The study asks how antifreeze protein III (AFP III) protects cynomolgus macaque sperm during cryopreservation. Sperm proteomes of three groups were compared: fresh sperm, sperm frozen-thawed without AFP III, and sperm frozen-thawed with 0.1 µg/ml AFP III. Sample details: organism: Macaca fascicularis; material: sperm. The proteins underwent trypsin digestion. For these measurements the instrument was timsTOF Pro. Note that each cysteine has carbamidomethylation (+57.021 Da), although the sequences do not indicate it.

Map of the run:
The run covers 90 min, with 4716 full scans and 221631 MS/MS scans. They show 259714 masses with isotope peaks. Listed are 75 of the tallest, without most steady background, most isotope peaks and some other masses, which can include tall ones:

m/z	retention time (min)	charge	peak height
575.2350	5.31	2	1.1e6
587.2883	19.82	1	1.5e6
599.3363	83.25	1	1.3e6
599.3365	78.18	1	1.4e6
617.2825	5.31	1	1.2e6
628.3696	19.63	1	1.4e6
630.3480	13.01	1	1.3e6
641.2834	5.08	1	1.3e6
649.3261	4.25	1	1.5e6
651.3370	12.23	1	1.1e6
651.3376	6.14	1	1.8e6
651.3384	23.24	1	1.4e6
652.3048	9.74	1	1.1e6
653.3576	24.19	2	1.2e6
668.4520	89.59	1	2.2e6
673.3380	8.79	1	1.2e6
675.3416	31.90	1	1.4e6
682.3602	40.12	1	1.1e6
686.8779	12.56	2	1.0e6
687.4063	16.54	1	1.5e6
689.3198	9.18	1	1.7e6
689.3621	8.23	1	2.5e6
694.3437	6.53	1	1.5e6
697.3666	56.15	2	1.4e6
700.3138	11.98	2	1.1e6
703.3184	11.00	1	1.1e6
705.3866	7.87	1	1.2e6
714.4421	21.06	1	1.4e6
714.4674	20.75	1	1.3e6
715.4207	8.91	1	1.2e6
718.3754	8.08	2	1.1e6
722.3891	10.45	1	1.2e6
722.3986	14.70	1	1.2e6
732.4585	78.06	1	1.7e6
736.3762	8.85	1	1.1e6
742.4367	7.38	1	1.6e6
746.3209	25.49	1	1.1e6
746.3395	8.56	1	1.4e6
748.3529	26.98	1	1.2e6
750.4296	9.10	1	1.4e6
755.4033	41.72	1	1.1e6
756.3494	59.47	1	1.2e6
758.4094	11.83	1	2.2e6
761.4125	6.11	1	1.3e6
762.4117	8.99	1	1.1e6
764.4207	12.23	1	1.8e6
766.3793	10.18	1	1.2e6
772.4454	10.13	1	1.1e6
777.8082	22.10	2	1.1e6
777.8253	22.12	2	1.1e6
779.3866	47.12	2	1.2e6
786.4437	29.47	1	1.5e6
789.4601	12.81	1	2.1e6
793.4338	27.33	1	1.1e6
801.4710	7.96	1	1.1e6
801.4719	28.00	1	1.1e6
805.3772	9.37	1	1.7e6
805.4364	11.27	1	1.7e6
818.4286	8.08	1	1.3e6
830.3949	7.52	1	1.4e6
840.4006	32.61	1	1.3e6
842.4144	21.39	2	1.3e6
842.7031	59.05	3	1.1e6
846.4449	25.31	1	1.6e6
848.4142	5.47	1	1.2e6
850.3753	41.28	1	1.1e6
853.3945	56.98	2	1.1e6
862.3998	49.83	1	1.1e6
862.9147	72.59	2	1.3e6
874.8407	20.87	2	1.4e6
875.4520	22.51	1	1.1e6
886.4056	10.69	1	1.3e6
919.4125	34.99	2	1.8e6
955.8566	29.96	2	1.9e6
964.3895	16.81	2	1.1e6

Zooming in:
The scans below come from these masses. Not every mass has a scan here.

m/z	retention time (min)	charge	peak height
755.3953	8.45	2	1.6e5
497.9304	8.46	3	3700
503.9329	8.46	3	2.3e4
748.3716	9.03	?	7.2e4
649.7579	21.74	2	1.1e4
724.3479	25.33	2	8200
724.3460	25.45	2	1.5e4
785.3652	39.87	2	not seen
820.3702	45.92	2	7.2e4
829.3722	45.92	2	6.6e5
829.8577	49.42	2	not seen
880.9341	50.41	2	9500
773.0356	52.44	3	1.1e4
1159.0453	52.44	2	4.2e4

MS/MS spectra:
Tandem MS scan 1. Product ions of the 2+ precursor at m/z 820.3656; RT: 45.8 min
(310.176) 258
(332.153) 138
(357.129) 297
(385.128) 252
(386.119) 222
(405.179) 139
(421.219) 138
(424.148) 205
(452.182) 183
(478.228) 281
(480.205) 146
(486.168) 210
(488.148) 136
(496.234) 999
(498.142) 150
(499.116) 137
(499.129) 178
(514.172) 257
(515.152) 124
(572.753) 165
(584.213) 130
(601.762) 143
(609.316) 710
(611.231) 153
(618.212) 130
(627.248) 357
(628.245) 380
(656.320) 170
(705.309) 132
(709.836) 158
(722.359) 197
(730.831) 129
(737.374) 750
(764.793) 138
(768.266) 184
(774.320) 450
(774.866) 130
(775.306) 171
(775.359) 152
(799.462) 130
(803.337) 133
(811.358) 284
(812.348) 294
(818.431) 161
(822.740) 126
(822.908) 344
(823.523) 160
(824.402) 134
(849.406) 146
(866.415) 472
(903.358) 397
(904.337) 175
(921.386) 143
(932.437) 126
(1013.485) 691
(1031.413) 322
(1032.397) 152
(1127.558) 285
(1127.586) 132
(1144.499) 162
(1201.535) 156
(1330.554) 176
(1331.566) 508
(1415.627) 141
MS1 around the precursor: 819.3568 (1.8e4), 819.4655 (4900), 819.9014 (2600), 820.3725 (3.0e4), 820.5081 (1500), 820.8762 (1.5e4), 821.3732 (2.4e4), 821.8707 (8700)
Annotation: y2 at 310.176 | y4 at 496.234 | y5 at 609.316 | y6 at 737.374 | y7 at 866.415 | y8 at 1013.485 | b4 at 514.172 | b5 at 627.248 | b6 at 774.320 | b7 at 903.358 | b8 at 1031.413 | b9 at 1144.499 | b11 at 1330.554 | y4-H2O at 478.228 | b3-H2O at 385.128 | a4 at 486.168 | parent-H2O++ at 811.358
ID: QNCE(-h2o)LFEQLGEYK [possible, 60%]

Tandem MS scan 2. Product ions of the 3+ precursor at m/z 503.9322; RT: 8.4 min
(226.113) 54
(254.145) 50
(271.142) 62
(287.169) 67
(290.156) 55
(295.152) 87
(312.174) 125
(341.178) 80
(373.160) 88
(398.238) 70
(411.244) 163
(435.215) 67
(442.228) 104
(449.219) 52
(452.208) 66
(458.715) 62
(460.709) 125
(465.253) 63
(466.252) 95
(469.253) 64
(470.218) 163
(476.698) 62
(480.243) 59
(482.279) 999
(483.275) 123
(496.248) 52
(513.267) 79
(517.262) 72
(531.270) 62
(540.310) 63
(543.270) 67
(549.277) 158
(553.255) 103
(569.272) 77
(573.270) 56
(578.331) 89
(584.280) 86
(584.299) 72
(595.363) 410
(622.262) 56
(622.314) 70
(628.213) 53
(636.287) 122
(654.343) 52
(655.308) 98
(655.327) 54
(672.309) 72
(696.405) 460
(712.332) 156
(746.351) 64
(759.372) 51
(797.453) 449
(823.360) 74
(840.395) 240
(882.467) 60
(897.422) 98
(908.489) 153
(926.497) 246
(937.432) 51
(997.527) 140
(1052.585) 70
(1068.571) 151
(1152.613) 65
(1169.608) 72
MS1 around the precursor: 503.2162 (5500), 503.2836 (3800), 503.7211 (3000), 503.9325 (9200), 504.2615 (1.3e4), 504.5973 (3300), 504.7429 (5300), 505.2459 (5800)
Annotation: y2 at 312.174 | y3 at 411.244 | y4 at 482.279 | y5 at 595.363 | y6 at 696.405 | y7 at 797.453 | y8 at 926.497 | y9 at 997.527 | y10 at 1068.571 | y11 at 1169.608 | b3 at 341.178 | b4 at 442.228 | b5 at 513.267 | b6 at 584.299 | y2-NH3 at 295.152 | y4-NH3 at 465.253 | y5-NH3 at 578.331 | y8-H2O at 908.489 | y11-NH3 at 1152.613 | b2-H2O at 226.113 | b9-H2O at 897.422 | b9-H2O++ at 449.219 | internal-KPTA at 398.238 | internal-PTAAE at 470.218
ID: DKPTAAETTLAVHR [confident, 99%]

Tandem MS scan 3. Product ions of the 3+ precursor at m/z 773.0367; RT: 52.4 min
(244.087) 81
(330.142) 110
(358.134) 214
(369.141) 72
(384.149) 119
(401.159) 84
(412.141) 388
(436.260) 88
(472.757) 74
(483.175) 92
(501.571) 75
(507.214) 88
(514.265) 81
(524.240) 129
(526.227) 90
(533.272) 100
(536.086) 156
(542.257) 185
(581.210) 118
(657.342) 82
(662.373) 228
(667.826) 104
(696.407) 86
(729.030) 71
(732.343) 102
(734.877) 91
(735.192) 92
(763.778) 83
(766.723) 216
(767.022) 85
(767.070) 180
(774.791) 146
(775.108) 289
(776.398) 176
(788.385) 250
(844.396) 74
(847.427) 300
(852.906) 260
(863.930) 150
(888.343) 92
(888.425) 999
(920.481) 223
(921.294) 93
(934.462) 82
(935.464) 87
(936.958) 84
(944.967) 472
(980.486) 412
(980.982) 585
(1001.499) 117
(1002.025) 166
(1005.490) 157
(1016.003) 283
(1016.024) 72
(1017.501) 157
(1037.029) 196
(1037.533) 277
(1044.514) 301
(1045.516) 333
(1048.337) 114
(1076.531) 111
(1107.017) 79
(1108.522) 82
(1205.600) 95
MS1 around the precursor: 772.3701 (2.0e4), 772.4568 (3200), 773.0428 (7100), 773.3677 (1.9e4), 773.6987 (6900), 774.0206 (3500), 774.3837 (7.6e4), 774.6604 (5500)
Annotation: y4 at 533.272 | y6 at 776.398 | y7 at 847.427 | y8 at 934.462 | y10 at 1076.531 | y14++ at 788.385 | y15++ at 852.906 | y16++ at 888.425 | y17++ at 944.967 | y18++ at 980.486 | y19++ at 1016.003 | y20++ at 1044.514 | b4 at 358.134 | b6 at 542.257 | y15-NH3++ at 844.396 | b5-NH3 at 412.141 | b6-H2O at 524.240 | parent-H2O+++ at 767.022 | y8 iso1 at 935.464 | y18++ iso1 at 980.982
ID: NDGAALAELEEQAASADKPNFR [confident, 99%]

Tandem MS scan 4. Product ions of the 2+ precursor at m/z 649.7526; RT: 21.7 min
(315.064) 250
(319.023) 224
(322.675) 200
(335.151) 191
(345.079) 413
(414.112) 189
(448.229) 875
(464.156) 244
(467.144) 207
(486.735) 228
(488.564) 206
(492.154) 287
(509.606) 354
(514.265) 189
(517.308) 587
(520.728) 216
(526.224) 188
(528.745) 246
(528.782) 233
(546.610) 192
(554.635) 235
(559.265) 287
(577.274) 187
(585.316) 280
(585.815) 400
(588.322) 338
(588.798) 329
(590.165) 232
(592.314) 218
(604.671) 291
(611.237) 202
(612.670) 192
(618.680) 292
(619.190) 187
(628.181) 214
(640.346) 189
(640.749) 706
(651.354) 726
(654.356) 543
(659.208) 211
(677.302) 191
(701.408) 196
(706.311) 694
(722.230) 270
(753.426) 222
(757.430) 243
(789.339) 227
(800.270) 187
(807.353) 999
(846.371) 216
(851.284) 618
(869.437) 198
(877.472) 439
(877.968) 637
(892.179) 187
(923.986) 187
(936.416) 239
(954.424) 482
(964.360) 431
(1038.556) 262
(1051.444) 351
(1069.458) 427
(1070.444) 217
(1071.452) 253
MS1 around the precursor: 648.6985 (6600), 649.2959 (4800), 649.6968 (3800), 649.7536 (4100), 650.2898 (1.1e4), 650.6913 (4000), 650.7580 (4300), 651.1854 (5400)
Annotation: y2 at 335.151 | y3 at 448.229 | y4 at 577.274 | y5 at 706.311 | y6 at 807.353 | y7 at 954.424 | y8 at 1051.444 | y8++ at 526.224 | b3 at 345.079 | b4 at 492.154 | b6 at 722.230 | b7 at 851.284 | b8 at 964.360 | y4-H2O at 559.265 | y6-H2O at 789.339 | y7-H2O at 936.416 | a4 at 464.156 | parent-H2O++ at 640.749
ID: CSD(-h2o)FTEEICR [possible, 45%]; CS(-h2o)DFTEEICR [possible, 40%]

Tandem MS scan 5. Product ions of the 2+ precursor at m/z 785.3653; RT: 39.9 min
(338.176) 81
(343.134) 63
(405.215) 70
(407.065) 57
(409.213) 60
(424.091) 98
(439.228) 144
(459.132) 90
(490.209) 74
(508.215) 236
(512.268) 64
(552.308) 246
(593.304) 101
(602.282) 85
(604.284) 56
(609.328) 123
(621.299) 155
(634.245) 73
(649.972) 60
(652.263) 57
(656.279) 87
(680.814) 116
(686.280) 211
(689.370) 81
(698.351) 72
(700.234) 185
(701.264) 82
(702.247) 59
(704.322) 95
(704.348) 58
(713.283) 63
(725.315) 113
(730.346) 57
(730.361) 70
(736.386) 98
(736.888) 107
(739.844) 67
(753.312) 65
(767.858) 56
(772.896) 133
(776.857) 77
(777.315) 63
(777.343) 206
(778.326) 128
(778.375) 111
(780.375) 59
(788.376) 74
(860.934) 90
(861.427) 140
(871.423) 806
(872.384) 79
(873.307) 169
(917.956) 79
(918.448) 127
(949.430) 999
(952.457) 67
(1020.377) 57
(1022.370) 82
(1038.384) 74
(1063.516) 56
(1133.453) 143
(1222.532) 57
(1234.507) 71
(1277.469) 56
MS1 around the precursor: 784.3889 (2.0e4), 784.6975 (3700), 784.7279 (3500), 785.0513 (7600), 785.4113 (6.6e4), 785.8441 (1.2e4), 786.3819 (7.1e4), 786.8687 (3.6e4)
Annotation: y5 at 652.263 | y6 at 753.312 | y8 at 949.430 | y10 at 1222.532 | b4 at 508.215 | b5 at 621.299 | b4-H2O at 490.209 | a5 at 593.304 | parent-NH3++ at 776.857
ID: FLSCLPVTTDTCR [probable, 90%]

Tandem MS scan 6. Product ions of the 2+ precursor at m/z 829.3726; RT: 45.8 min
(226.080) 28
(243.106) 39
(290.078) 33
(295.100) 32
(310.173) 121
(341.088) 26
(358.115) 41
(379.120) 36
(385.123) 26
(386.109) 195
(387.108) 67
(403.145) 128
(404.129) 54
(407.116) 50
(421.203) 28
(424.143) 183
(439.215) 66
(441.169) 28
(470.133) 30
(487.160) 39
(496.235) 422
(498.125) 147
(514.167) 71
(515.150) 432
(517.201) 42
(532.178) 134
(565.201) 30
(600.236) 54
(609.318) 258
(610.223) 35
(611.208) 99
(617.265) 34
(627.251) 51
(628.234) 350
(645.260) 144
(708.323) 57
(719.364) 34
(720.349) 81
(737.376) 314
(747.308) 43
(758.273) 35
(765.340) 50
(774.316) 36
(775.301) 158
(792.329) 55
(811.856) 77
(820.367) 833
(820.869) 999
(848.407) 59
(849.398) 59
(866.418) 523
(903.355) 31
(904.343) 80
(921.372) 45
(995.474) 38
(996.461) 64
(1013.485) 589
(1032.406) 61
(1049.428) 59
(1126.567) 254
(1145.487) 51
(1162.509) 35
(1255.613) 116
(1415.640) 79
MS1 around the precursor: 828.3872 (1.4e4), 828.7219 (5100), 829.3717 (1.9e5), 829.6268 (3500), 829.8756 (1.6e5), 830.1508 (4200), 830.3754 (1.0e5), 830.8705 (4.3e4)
Annotation: y2 at 310.173 | y3 at 439.215 | y4 at 496.235 | y5 at 609.318 | y6 at 737.376 | y7 at 866.418 | y8 at 1013.485 | y9 at 1126.567 | y10 at 1255.613 | y11 at 1415.640 | y11++ at 708.323 | y12++ at 765.340 | b2 at 243.106 | b4 at 532.178 | b5 at 645.260 | b6 at 792.329 | b7 at 921.372 | b8 at 1049.428 | b9 at 1162.509 | y3-H2O at 421.203 | y6-H2O at 719.364 | y6-NH3 at 720.349 | y7-H2O at 848.407 | y7-NH3 at 849.398 | y8-H2O at 995.474 | y8-NH3 at 996.461 | b2-NH3 at 226.080 | b3-H2O at 385.123 | b3-NH3 at 386.109 | b4-H2O at 514.167 | b4-NH3 at 515.150 | b5-H2O at 627.251 | b5-NH3 at 628.234 | b6-H2O at 774.316 | b6-NH3 at 775.301 | b7-H2O at 903.355 | b7-NH3 at 904.343 | b8-NH3 at 1032.406 | b9-NH3 at 1145.487 | a5 at 617.265 | parent-H2O++ at 820.367 | internal-CE at 290.078 | internal-NCEL at 517.201 | parent-H2O++ iso1 at 820.869
ID: QNCELFEQLGEYK [confident, 99%]

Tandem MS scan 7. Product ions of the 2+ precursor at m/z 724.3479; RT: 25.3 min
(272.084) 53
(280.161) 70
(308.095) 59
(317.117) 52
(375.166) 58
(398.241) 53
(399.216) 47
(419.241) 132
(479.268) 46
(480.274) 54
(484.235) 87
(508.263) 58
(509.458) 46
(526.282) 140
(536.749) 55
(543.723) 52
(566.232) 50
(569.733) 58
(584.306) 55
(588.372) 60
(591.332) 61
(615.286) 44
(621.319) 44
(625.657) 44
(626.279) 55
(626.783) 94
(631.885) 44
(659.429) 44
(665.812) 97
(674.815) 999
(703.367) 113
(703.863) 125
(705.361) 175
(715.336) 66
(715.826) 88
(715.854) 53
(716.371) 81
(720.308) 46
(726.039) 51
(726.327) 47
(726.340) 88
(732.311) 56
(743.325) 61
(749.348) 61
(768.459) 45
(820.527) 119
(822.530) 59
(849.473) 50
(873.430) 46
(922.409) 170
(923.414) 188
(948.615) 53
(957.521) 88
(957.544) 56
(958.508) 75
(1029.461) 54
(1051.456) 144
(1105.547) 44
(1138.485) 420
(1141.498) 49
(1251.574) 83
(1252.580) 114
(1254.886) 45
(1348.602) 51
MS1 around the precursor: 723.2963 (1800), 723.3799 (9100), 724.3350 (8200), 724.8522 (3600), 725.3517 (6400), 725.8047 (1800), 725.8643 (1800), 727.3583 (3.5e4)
Annotation: y3 at 419.241 | y6 at 705.361 | y8 at 922.409 | y9 at 1051.456 | y10 at 1138.485 | y11 at 1251.574 | y11++ at 626.279 | y12 at 1348.602 | y12++ at 674.815 | b5 at 526.282 | b7 at 743.325 | b10 at 1029.461 | y12-H2O++ at 665.812 | b5-H2O at 508.263 | parent-H2O++ at 715.336 | parent-NH3++ at 715.826 | internal-PLSEG at 484.235 | y8 iso1 at 923.414 | y11 iso1 at 1252.580
ID: VPLSEGCSQALMR [confident, 99%]

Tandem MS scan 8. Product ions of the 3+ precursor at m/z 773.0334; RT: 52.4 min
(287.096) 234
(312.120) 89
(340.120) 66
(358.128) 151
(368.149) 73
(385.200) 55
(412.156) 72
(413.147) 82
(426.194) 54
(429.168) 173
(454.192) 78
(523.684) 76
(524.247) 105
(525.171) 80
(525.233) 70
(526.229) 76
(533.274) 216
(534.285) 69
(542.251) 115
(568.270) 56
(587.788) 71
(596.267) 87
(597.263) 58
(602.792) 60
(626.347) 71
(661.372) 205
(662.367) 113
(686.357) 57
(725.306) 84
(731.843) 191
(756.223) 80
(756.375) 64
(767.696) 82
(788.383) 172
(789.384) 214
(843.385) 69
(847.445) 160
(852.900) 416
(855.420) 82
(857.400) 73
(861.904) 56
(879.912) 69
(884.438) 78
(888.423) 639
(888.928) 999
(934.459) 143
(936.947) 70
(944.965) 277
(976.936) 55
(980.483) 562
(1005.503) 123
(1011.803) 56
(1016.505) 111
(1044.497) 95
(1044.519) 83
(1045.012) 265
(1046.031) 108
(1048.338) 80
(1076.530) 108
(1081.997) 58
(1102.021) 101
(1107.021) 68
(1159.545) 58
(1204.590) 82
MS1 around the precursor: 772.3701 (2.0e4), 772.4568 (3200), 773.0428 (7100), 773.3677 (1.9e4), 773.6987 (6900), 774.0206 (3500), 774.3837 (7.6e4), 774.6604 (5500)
The same precursor as scan 3 and at about the same time. The peaks in common include scan 3's y8, y10, y14++, y15++, y16++, y17++, y18++ and y20++.
Annotation: y4 at 533.274 | y5 at 661.372 | y8 at 934.459 | y9 at 1005.503 | y10 at 1076.530 | y11 at 1204.590 | y13++ at 731.843 | y14++ at 788.383 | y15++ at 852.900 | y16++ at 888.423 | y17++ at 944.965 | y18++ at 980.483 | y20++ at 1044.519 | y21++ at 1102.021 | b3 at 287.096 | b4 at 358.128 | b5 at 429.168 | b6 at 542.251 | b9 at 855.420 | y16-NH3++ at 879.912 | b4-H2O at 340.120 | b6-H2O at 524.247 | b7-NH3 at 596.267 | b8-NH3 at 725.306 | y16++ iso1 at 888.928
ID: NDGAALAELEEQAASADKPNFR [confident, 99%]

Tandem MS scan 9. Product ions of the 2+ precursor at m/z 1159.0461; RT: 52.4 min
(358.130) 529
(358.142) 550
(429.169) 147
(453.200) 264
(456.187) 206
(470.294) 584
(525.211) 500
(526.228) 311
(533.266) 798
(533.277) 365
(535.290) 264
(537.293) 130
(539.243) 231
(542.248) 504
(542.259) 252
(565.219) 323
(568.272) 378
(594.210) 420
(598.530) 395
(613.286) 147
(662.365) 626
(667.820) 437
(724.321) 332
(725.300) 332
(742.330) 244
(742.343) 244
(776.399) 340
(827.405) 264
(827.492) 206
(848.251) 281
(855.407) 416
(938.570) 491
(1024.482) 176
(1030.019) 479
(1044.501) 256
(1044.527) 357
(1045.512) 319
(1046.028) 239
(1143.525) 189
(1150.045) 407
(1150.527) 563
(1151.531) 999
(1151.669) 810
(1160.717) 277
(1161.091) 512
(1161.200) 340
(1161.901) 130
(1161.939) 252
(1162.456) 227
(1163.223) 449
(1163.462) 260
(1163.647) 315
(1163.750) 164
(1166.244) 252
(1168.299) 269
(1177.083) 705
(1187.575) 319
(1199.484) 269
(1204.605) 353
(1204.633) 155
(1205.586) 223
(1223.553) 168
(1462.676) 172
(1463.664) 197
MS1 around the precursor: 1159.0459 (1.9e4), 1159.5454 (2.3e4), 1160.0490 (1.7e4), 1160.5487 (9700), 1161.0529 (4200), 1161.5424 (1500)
The same neutral mass as scan 8, in a different charge state and at about the same time. The peaks in common include scan 8's b5, b6, b9, y4, y11 and y20++.
Annotation: y4 at 533.277 | y6 at 776.399 | y11 at 1204.605 | y13 at 1462.676 | y20++ at 1044.527 | b4 at 358.142 | b5 at 429.169 | b6 at 542.259 | b7 at 613.286 | b8 at 742.343 | b9 at 855.407 | y11-NH3 at 1187.575 | b8-H2O at 724.321 | b8-NH3 at 725.300 | b12-H2O at 1223.553 | parent-H2O++ at 1150.045 | parent-NH3++ at 1150.527
ID: NDGAALAELEEQAASADKPNFR [probable, 90%]

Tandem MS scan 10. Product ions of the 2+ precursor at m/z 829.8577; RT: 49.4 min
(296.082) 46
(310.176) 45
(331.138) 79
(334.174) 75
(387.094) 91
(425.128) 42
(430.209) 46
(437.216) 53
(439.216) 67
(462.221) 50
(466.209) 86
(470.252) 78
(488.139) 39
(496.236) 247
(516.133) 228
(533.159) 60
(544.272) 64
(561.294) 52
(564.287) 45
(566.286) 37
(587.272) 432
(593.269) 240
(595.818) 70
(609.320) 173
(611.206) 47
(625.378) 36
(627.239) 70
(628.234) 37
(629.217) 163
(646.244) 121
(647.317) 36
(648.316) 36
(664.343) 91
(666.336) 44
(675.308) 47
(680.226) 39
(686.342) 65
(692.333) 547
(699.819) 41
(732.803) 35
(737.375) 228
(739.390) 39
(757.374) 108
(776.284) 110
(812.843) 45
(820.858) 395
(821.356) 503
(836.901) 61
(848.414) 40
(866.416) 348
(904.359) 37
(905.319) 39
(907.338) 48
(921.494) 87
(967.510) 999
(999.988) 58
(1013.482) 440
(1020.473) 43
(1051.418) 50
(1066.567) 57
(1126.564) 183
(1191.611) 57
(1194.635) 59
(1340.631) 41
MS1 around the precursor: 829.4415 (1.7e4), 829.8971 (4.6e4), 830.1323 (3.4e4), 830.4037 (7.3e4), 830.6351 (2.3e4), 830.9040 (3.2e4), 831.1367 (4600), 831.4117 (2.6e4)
Compared with scan 6, the neutral mass is about 0.97 Da heavier. Shared peaks include scan 6's y2, y3, y4, y5, y6, y7, y8 and y9. Moved by the same mass: that scan's b4 to 533.159, b5 to 646.244.
Annotation: y2 at 310.176 | y3 at 439.216 | y4 at 496.236 | y5 at 609.320 | y6 at 737.375 | y7 at 866.416 | y8 at 1013.482 | y9 at 1126.564 | b4 at 533.159 | b5 at 646.244 | y7-H2O at 848.414 | b3-NH3 at 387.094 | b4-NH3 at 516.133 | b5-H2O at 628.234 | b5-NH3 at 629.217 | b6-NH3 at 776.284 | b7-NH3 at 905.319 | parent-H2O++ at 820.858 | parent-NH3++ at 821.356
ID: QN(deam)CELFEQLGEYK [confident, 99%]

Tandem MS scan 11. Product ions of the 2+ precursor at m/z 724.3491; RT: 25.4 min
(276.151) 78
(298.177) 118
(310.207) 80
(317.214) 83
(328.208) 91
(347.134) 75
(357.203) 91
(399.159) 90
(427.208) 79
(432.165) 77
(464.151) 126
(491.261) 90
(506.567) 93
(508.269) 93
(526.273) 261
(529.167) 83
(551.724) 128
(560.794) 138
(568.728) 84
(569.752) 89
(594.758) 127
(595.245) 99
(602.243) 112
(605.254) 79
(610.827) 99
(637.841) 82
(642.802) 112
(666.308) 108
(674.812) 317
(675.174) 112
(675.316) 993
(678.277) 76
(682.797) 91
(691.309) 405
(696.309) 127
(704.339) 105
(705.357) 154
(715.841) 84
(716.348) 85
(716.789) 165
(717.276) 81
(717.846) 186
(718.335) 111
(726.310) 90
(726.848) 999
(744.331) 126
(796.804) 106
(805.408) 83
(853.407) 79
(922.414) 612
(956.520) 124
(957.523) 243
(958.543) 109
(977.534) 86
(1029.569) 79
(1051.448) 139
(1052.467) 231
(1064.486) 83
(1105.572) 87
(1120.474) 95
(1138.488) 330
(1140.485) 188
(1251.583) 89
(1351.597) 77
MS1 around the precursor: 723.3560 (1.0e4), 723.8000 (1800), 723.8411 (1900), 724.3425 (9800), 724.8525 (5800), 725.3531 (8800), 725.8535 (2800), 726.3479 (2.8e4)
Same precursor as scan 7 and at about the same time. Recurring here: that scan's b5, y6, y8, y9, y10, y11 and y12++.
Annotation: y6 at 705.357 | y8 at 922.414 | y9 at 1051.448 | y10 at 1138.488 | y10++ at 569.752 | y11 at 1251.583 | y12++ at 674.812 | b3 at 310.207 | b5 at 526.273 | y10-H2O at 1120.474 | y12-NH3++ at 666.308 | b5-H2O at 508.269 | parent-NH3++ at 715.841 | parent-NH3++ iso1 at 716.348
ID: VPLSEGCSQALMR [confident, 99%]

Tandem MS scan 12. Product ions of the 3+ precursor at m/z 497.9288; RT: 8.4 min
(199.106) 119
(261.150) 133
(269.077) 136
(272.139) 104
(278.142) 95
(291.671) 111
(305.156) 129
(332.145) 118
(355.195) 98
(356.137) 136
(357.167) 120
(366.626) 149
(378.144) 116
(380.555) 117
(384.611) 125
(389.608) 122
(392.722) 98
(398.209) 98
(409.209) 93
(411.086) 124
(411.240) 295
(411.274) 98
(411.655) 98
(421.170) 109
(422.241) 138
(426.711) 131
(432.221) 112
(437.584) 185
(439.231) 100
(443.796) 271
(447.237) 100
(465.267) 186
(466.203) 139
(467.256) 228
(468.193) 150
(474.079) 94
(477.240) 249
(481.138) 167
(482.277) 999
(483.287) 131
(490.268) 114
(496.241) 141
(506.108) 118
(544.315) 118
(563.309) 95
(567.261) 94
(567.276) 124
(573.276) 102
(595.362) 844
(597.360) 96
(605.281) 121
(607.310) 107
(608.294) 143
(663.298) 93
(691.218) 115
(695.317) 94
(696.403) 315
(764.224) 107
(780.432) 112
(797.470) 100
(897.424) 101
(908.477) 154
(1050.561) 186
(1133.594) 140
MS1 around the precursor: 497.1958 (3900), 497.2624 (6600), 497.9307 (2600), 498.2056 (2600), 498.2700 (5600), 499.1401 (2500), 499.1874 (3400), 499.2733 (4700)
Against scan 2, this peptide measures about 18.01 Da lighter. The peaks in common include scan 2's y3, y4, y5, y6 and y7. Moved by the same mass: that scan's y8 to 908.477, y10 to 1050.561.
Annotation: y3 at 411.240 | y4 at 482.277 | y5 at 595.362 | y6 at 696.403 | y7 at 797.470 | y8 at 908.477 | y9++ at 490.268 | y10 at 1050.561 | b7 at 695.317 | b9 at 897.424 | y7-NH3 at 780.432 | y11-H2O at 1133.594 | b5-NH3 at 496.241 | b6-NH3 at 567.276
ID: DKPTAAE(-h2o)TTLAVHR [likely, 65%]; DKPTAAET(-h2o)TLAVHR [unlikely, 10%]; D(-h2o)KPTAAETTLAVHR [unlikely, 10%]; DKPT(-h2o)AAETTLAVHR [unlikely, 5%]

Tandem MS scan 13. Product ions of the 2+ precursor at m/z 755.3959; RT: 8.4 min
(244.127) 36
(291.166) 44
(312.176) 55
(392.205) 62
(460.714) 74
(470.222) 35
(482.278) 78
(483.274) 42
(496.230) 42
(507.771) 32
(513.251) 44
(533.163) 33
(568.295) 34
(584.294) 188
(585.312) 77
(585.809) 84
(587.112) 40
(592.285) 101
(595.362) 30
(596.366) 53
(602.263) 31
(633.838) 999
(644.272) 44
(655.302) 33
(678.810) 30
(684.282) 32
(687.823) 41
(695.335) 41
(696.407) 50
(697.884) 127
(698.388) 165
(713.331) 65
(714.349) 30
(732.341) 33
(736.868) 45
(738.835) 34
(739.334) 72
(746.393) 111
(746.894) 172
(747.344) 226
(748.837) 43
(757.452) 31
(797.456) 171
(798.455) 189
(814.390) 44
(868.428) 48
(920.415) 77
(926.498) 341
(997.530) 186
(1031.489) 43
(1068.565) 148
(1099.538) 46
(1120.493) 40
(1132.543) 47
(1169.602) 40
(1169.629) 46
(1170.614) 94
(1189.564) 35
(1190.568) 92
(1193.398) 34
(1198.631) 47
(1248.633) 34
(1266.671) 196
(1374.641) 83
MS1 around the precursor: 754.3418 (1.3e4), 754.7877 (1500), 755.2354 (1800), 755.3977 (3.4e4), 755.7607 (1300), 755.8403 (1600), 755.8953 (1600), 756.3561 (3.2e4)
Same neutral mass as scan 2, at another charge and at about the same time. Recurring here: scan 2's y4, y5, y6, y7, y8, y9, y10 and y11.
Annotation: y2 at 312.176 | y4 at 482.278 | y5 at 595.362 | y6 at 696.407 | y7 at 797.456 | y8 at 926.498 | y9 at 997.530 | y10 at 1068.565 | y11 at 1169.629 | y11++ at 585.312 | y12 at 1266.671 | y12++ at 633.838 | y13++ at 697.884 | b2 at 244.127 | b6 at 584.294 | b7 at 713.331 | b8 at 814.390 | b12 at 1198.631 | b5-NH3 at 496.230 | b7-H2O at 695.335 | parent-H2O++ at 746.393 | internal-PTAAE at 470.222 | y11++ iso1 at 585.809 | y13++ iso1 at 698.388 | parent-H2O++ iso1 at 746.894
ID: DKPTAAETTLAVHR [confident, 99%]
Probably mixed in: HGQGTYLYAETGSK [z=2] - y3 at 291.166 | y6 at 592.285 | b6 at 644.272 | y8 at 868.428 | b8 at 920.415 | y9 at 1031.489 | b10 at 1120.493 | y10 at 1132.543 | y11 at 1189.564 | y13 at 1374.641

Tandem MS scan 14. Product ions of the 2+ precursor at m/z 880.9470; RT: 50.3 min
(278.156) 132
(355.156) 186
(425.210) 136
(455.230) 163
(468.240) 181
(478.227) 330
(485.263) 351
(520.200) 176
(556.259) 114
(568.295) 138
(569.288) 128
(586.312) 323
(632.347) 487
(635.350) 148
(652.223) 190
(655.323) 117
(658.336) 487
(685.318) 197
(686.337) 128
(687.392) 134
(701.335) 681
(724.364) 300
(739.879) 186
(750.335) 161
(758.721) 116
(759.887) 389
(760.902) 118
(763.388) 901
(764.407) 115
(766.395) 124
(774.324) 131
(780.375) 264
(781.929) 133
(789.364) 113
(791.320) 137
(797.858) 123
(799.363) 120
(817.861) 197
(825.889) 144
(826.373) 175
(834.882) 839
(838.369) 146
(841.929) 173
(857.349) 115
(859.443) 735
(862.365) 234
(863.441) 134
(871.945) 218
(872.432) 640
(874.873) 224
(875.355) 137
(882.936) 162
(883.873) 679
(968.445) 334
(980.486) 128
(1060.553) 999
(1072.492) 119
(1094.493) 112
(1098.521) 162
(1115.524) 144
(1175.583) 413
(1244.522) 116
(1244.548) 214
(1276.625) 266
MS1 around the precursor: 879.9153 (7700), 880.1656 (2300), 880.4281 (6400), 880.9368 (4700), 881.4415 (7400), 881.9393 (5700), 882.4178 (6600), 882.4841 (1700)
Annotation: y6 at 632.347 | y7 at 763.388 | y10 at 1060.553 | y11 at 1175.583 | y12 at 1276.625 | y14++ at 759.887 | b4 at 485.263 | b5 at 586.312 | b6 at 701.335 | y8-NH3 at 859.443 | b5-H2O at 568.295 | b7-H2O at 780.375 | b9-H2O at 980.486 | parent-H2O++ at 871.945 | parent-NH3++ at 872.432
ID: LEIETDPSIMGGMIVR [probable, 90%]

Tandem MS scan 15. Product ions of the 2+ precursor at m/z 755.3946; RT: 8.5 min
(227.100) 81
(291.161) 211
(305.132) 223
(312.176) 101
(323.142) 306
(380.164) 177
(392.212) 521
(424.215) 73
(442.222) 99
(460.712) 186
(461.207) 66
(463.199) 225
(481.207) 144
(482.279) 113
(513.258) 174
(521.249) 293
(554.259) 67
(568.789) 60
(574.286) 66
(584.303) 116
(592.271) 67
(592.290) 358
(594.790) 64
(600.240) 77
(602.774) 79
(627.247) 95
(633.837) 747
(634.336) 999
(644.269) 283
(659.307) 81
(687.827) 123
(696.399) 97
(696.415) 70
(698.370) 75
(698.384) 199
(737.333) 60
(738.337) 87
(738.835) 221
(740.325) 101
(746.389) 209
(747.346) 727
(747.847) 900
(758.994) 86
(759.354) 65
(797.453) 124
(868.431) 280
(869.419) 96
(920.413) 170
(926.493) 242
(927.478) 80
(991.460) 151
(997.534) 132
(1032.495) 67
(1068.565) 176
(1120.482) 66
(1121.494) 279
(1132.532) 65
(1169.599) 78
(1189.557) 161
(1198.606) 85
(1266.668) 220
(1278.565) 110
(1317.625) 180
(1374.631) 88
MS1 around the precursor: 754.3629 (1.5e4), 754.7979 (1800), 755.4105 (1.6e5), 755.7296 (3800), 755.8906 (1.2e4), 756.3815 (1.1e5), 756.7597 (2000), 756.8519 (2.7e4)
Same neutral mass as scan 2, in a different charge state and at about the same time. Shared peaks include that scan's y2, y4, y6, y7, y8, y9, y10 and y11.
Annotation: y2 at 312.176 | y4 at 482.279 | y6 at 696.415 | y7 at 797.453 | y8 at 926.493 | y9 at 997.534 | y10 at 1068.565 | y11 at 1169.599 | y12 at 1266.668 | y12++ at 633.837 | b4 at 442.222 | b5 at 513.258 | b6 at 584.303 | b12 at 1198.606 | b2-NH3 at 227.100 | b4-H2O at 424.215 | parent-H2O++ at 746.389 | y12++ iso1 at 634.336
ID: DKPTAAETTLAVHR [confident, 99%]
Probably mixed in: HGQGTYLYAETGSK [z=2] - y3 at 291.161 | b3 at 323.142 | b4 at 380.164 | y4 at 392.212 | b5 at 481.207 | y5 at 521.249 | y6 at 592.290 | b6 at 644.269 | y8 at 868.431 | b8 at 920.413 | b9 at 991.460 | y11 at 1189.557 | b12 at 1278.565 | y12 at 1317.625 | y13 at 1374.631

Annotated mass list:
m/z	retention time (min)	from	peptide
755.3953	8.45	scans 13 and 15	DKPTAAETTLAVHR
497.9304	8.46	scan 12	DKPTAAE(-h2o)TTLAVHR (site uncertain)
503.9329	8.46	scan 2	DKPTAAETTLAVHR
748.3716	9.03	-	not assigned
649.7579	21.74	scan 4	CSD(-h2o)FTEEICR (site uncertain)
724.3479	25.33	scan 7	VPLSEGCSQALMR
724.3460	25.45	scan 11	VPLSEGCSQALMR
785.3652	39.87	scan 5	FLSCLPVTTDTCR
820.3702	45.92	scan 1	QNCE(-h2o)LFEQLGEYK (uncertain)
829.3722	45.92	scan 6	QNCELFEQLGEYK
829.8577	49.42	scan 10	QN(deam)CELFEQLGEYK
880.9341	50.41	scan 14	LEIETDPSIMGGMIVR
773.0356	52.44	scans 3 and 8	NDGAALAELEEQAASADKPNFR
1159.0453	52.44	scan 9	NDGAALAELEEQAASADKPNFR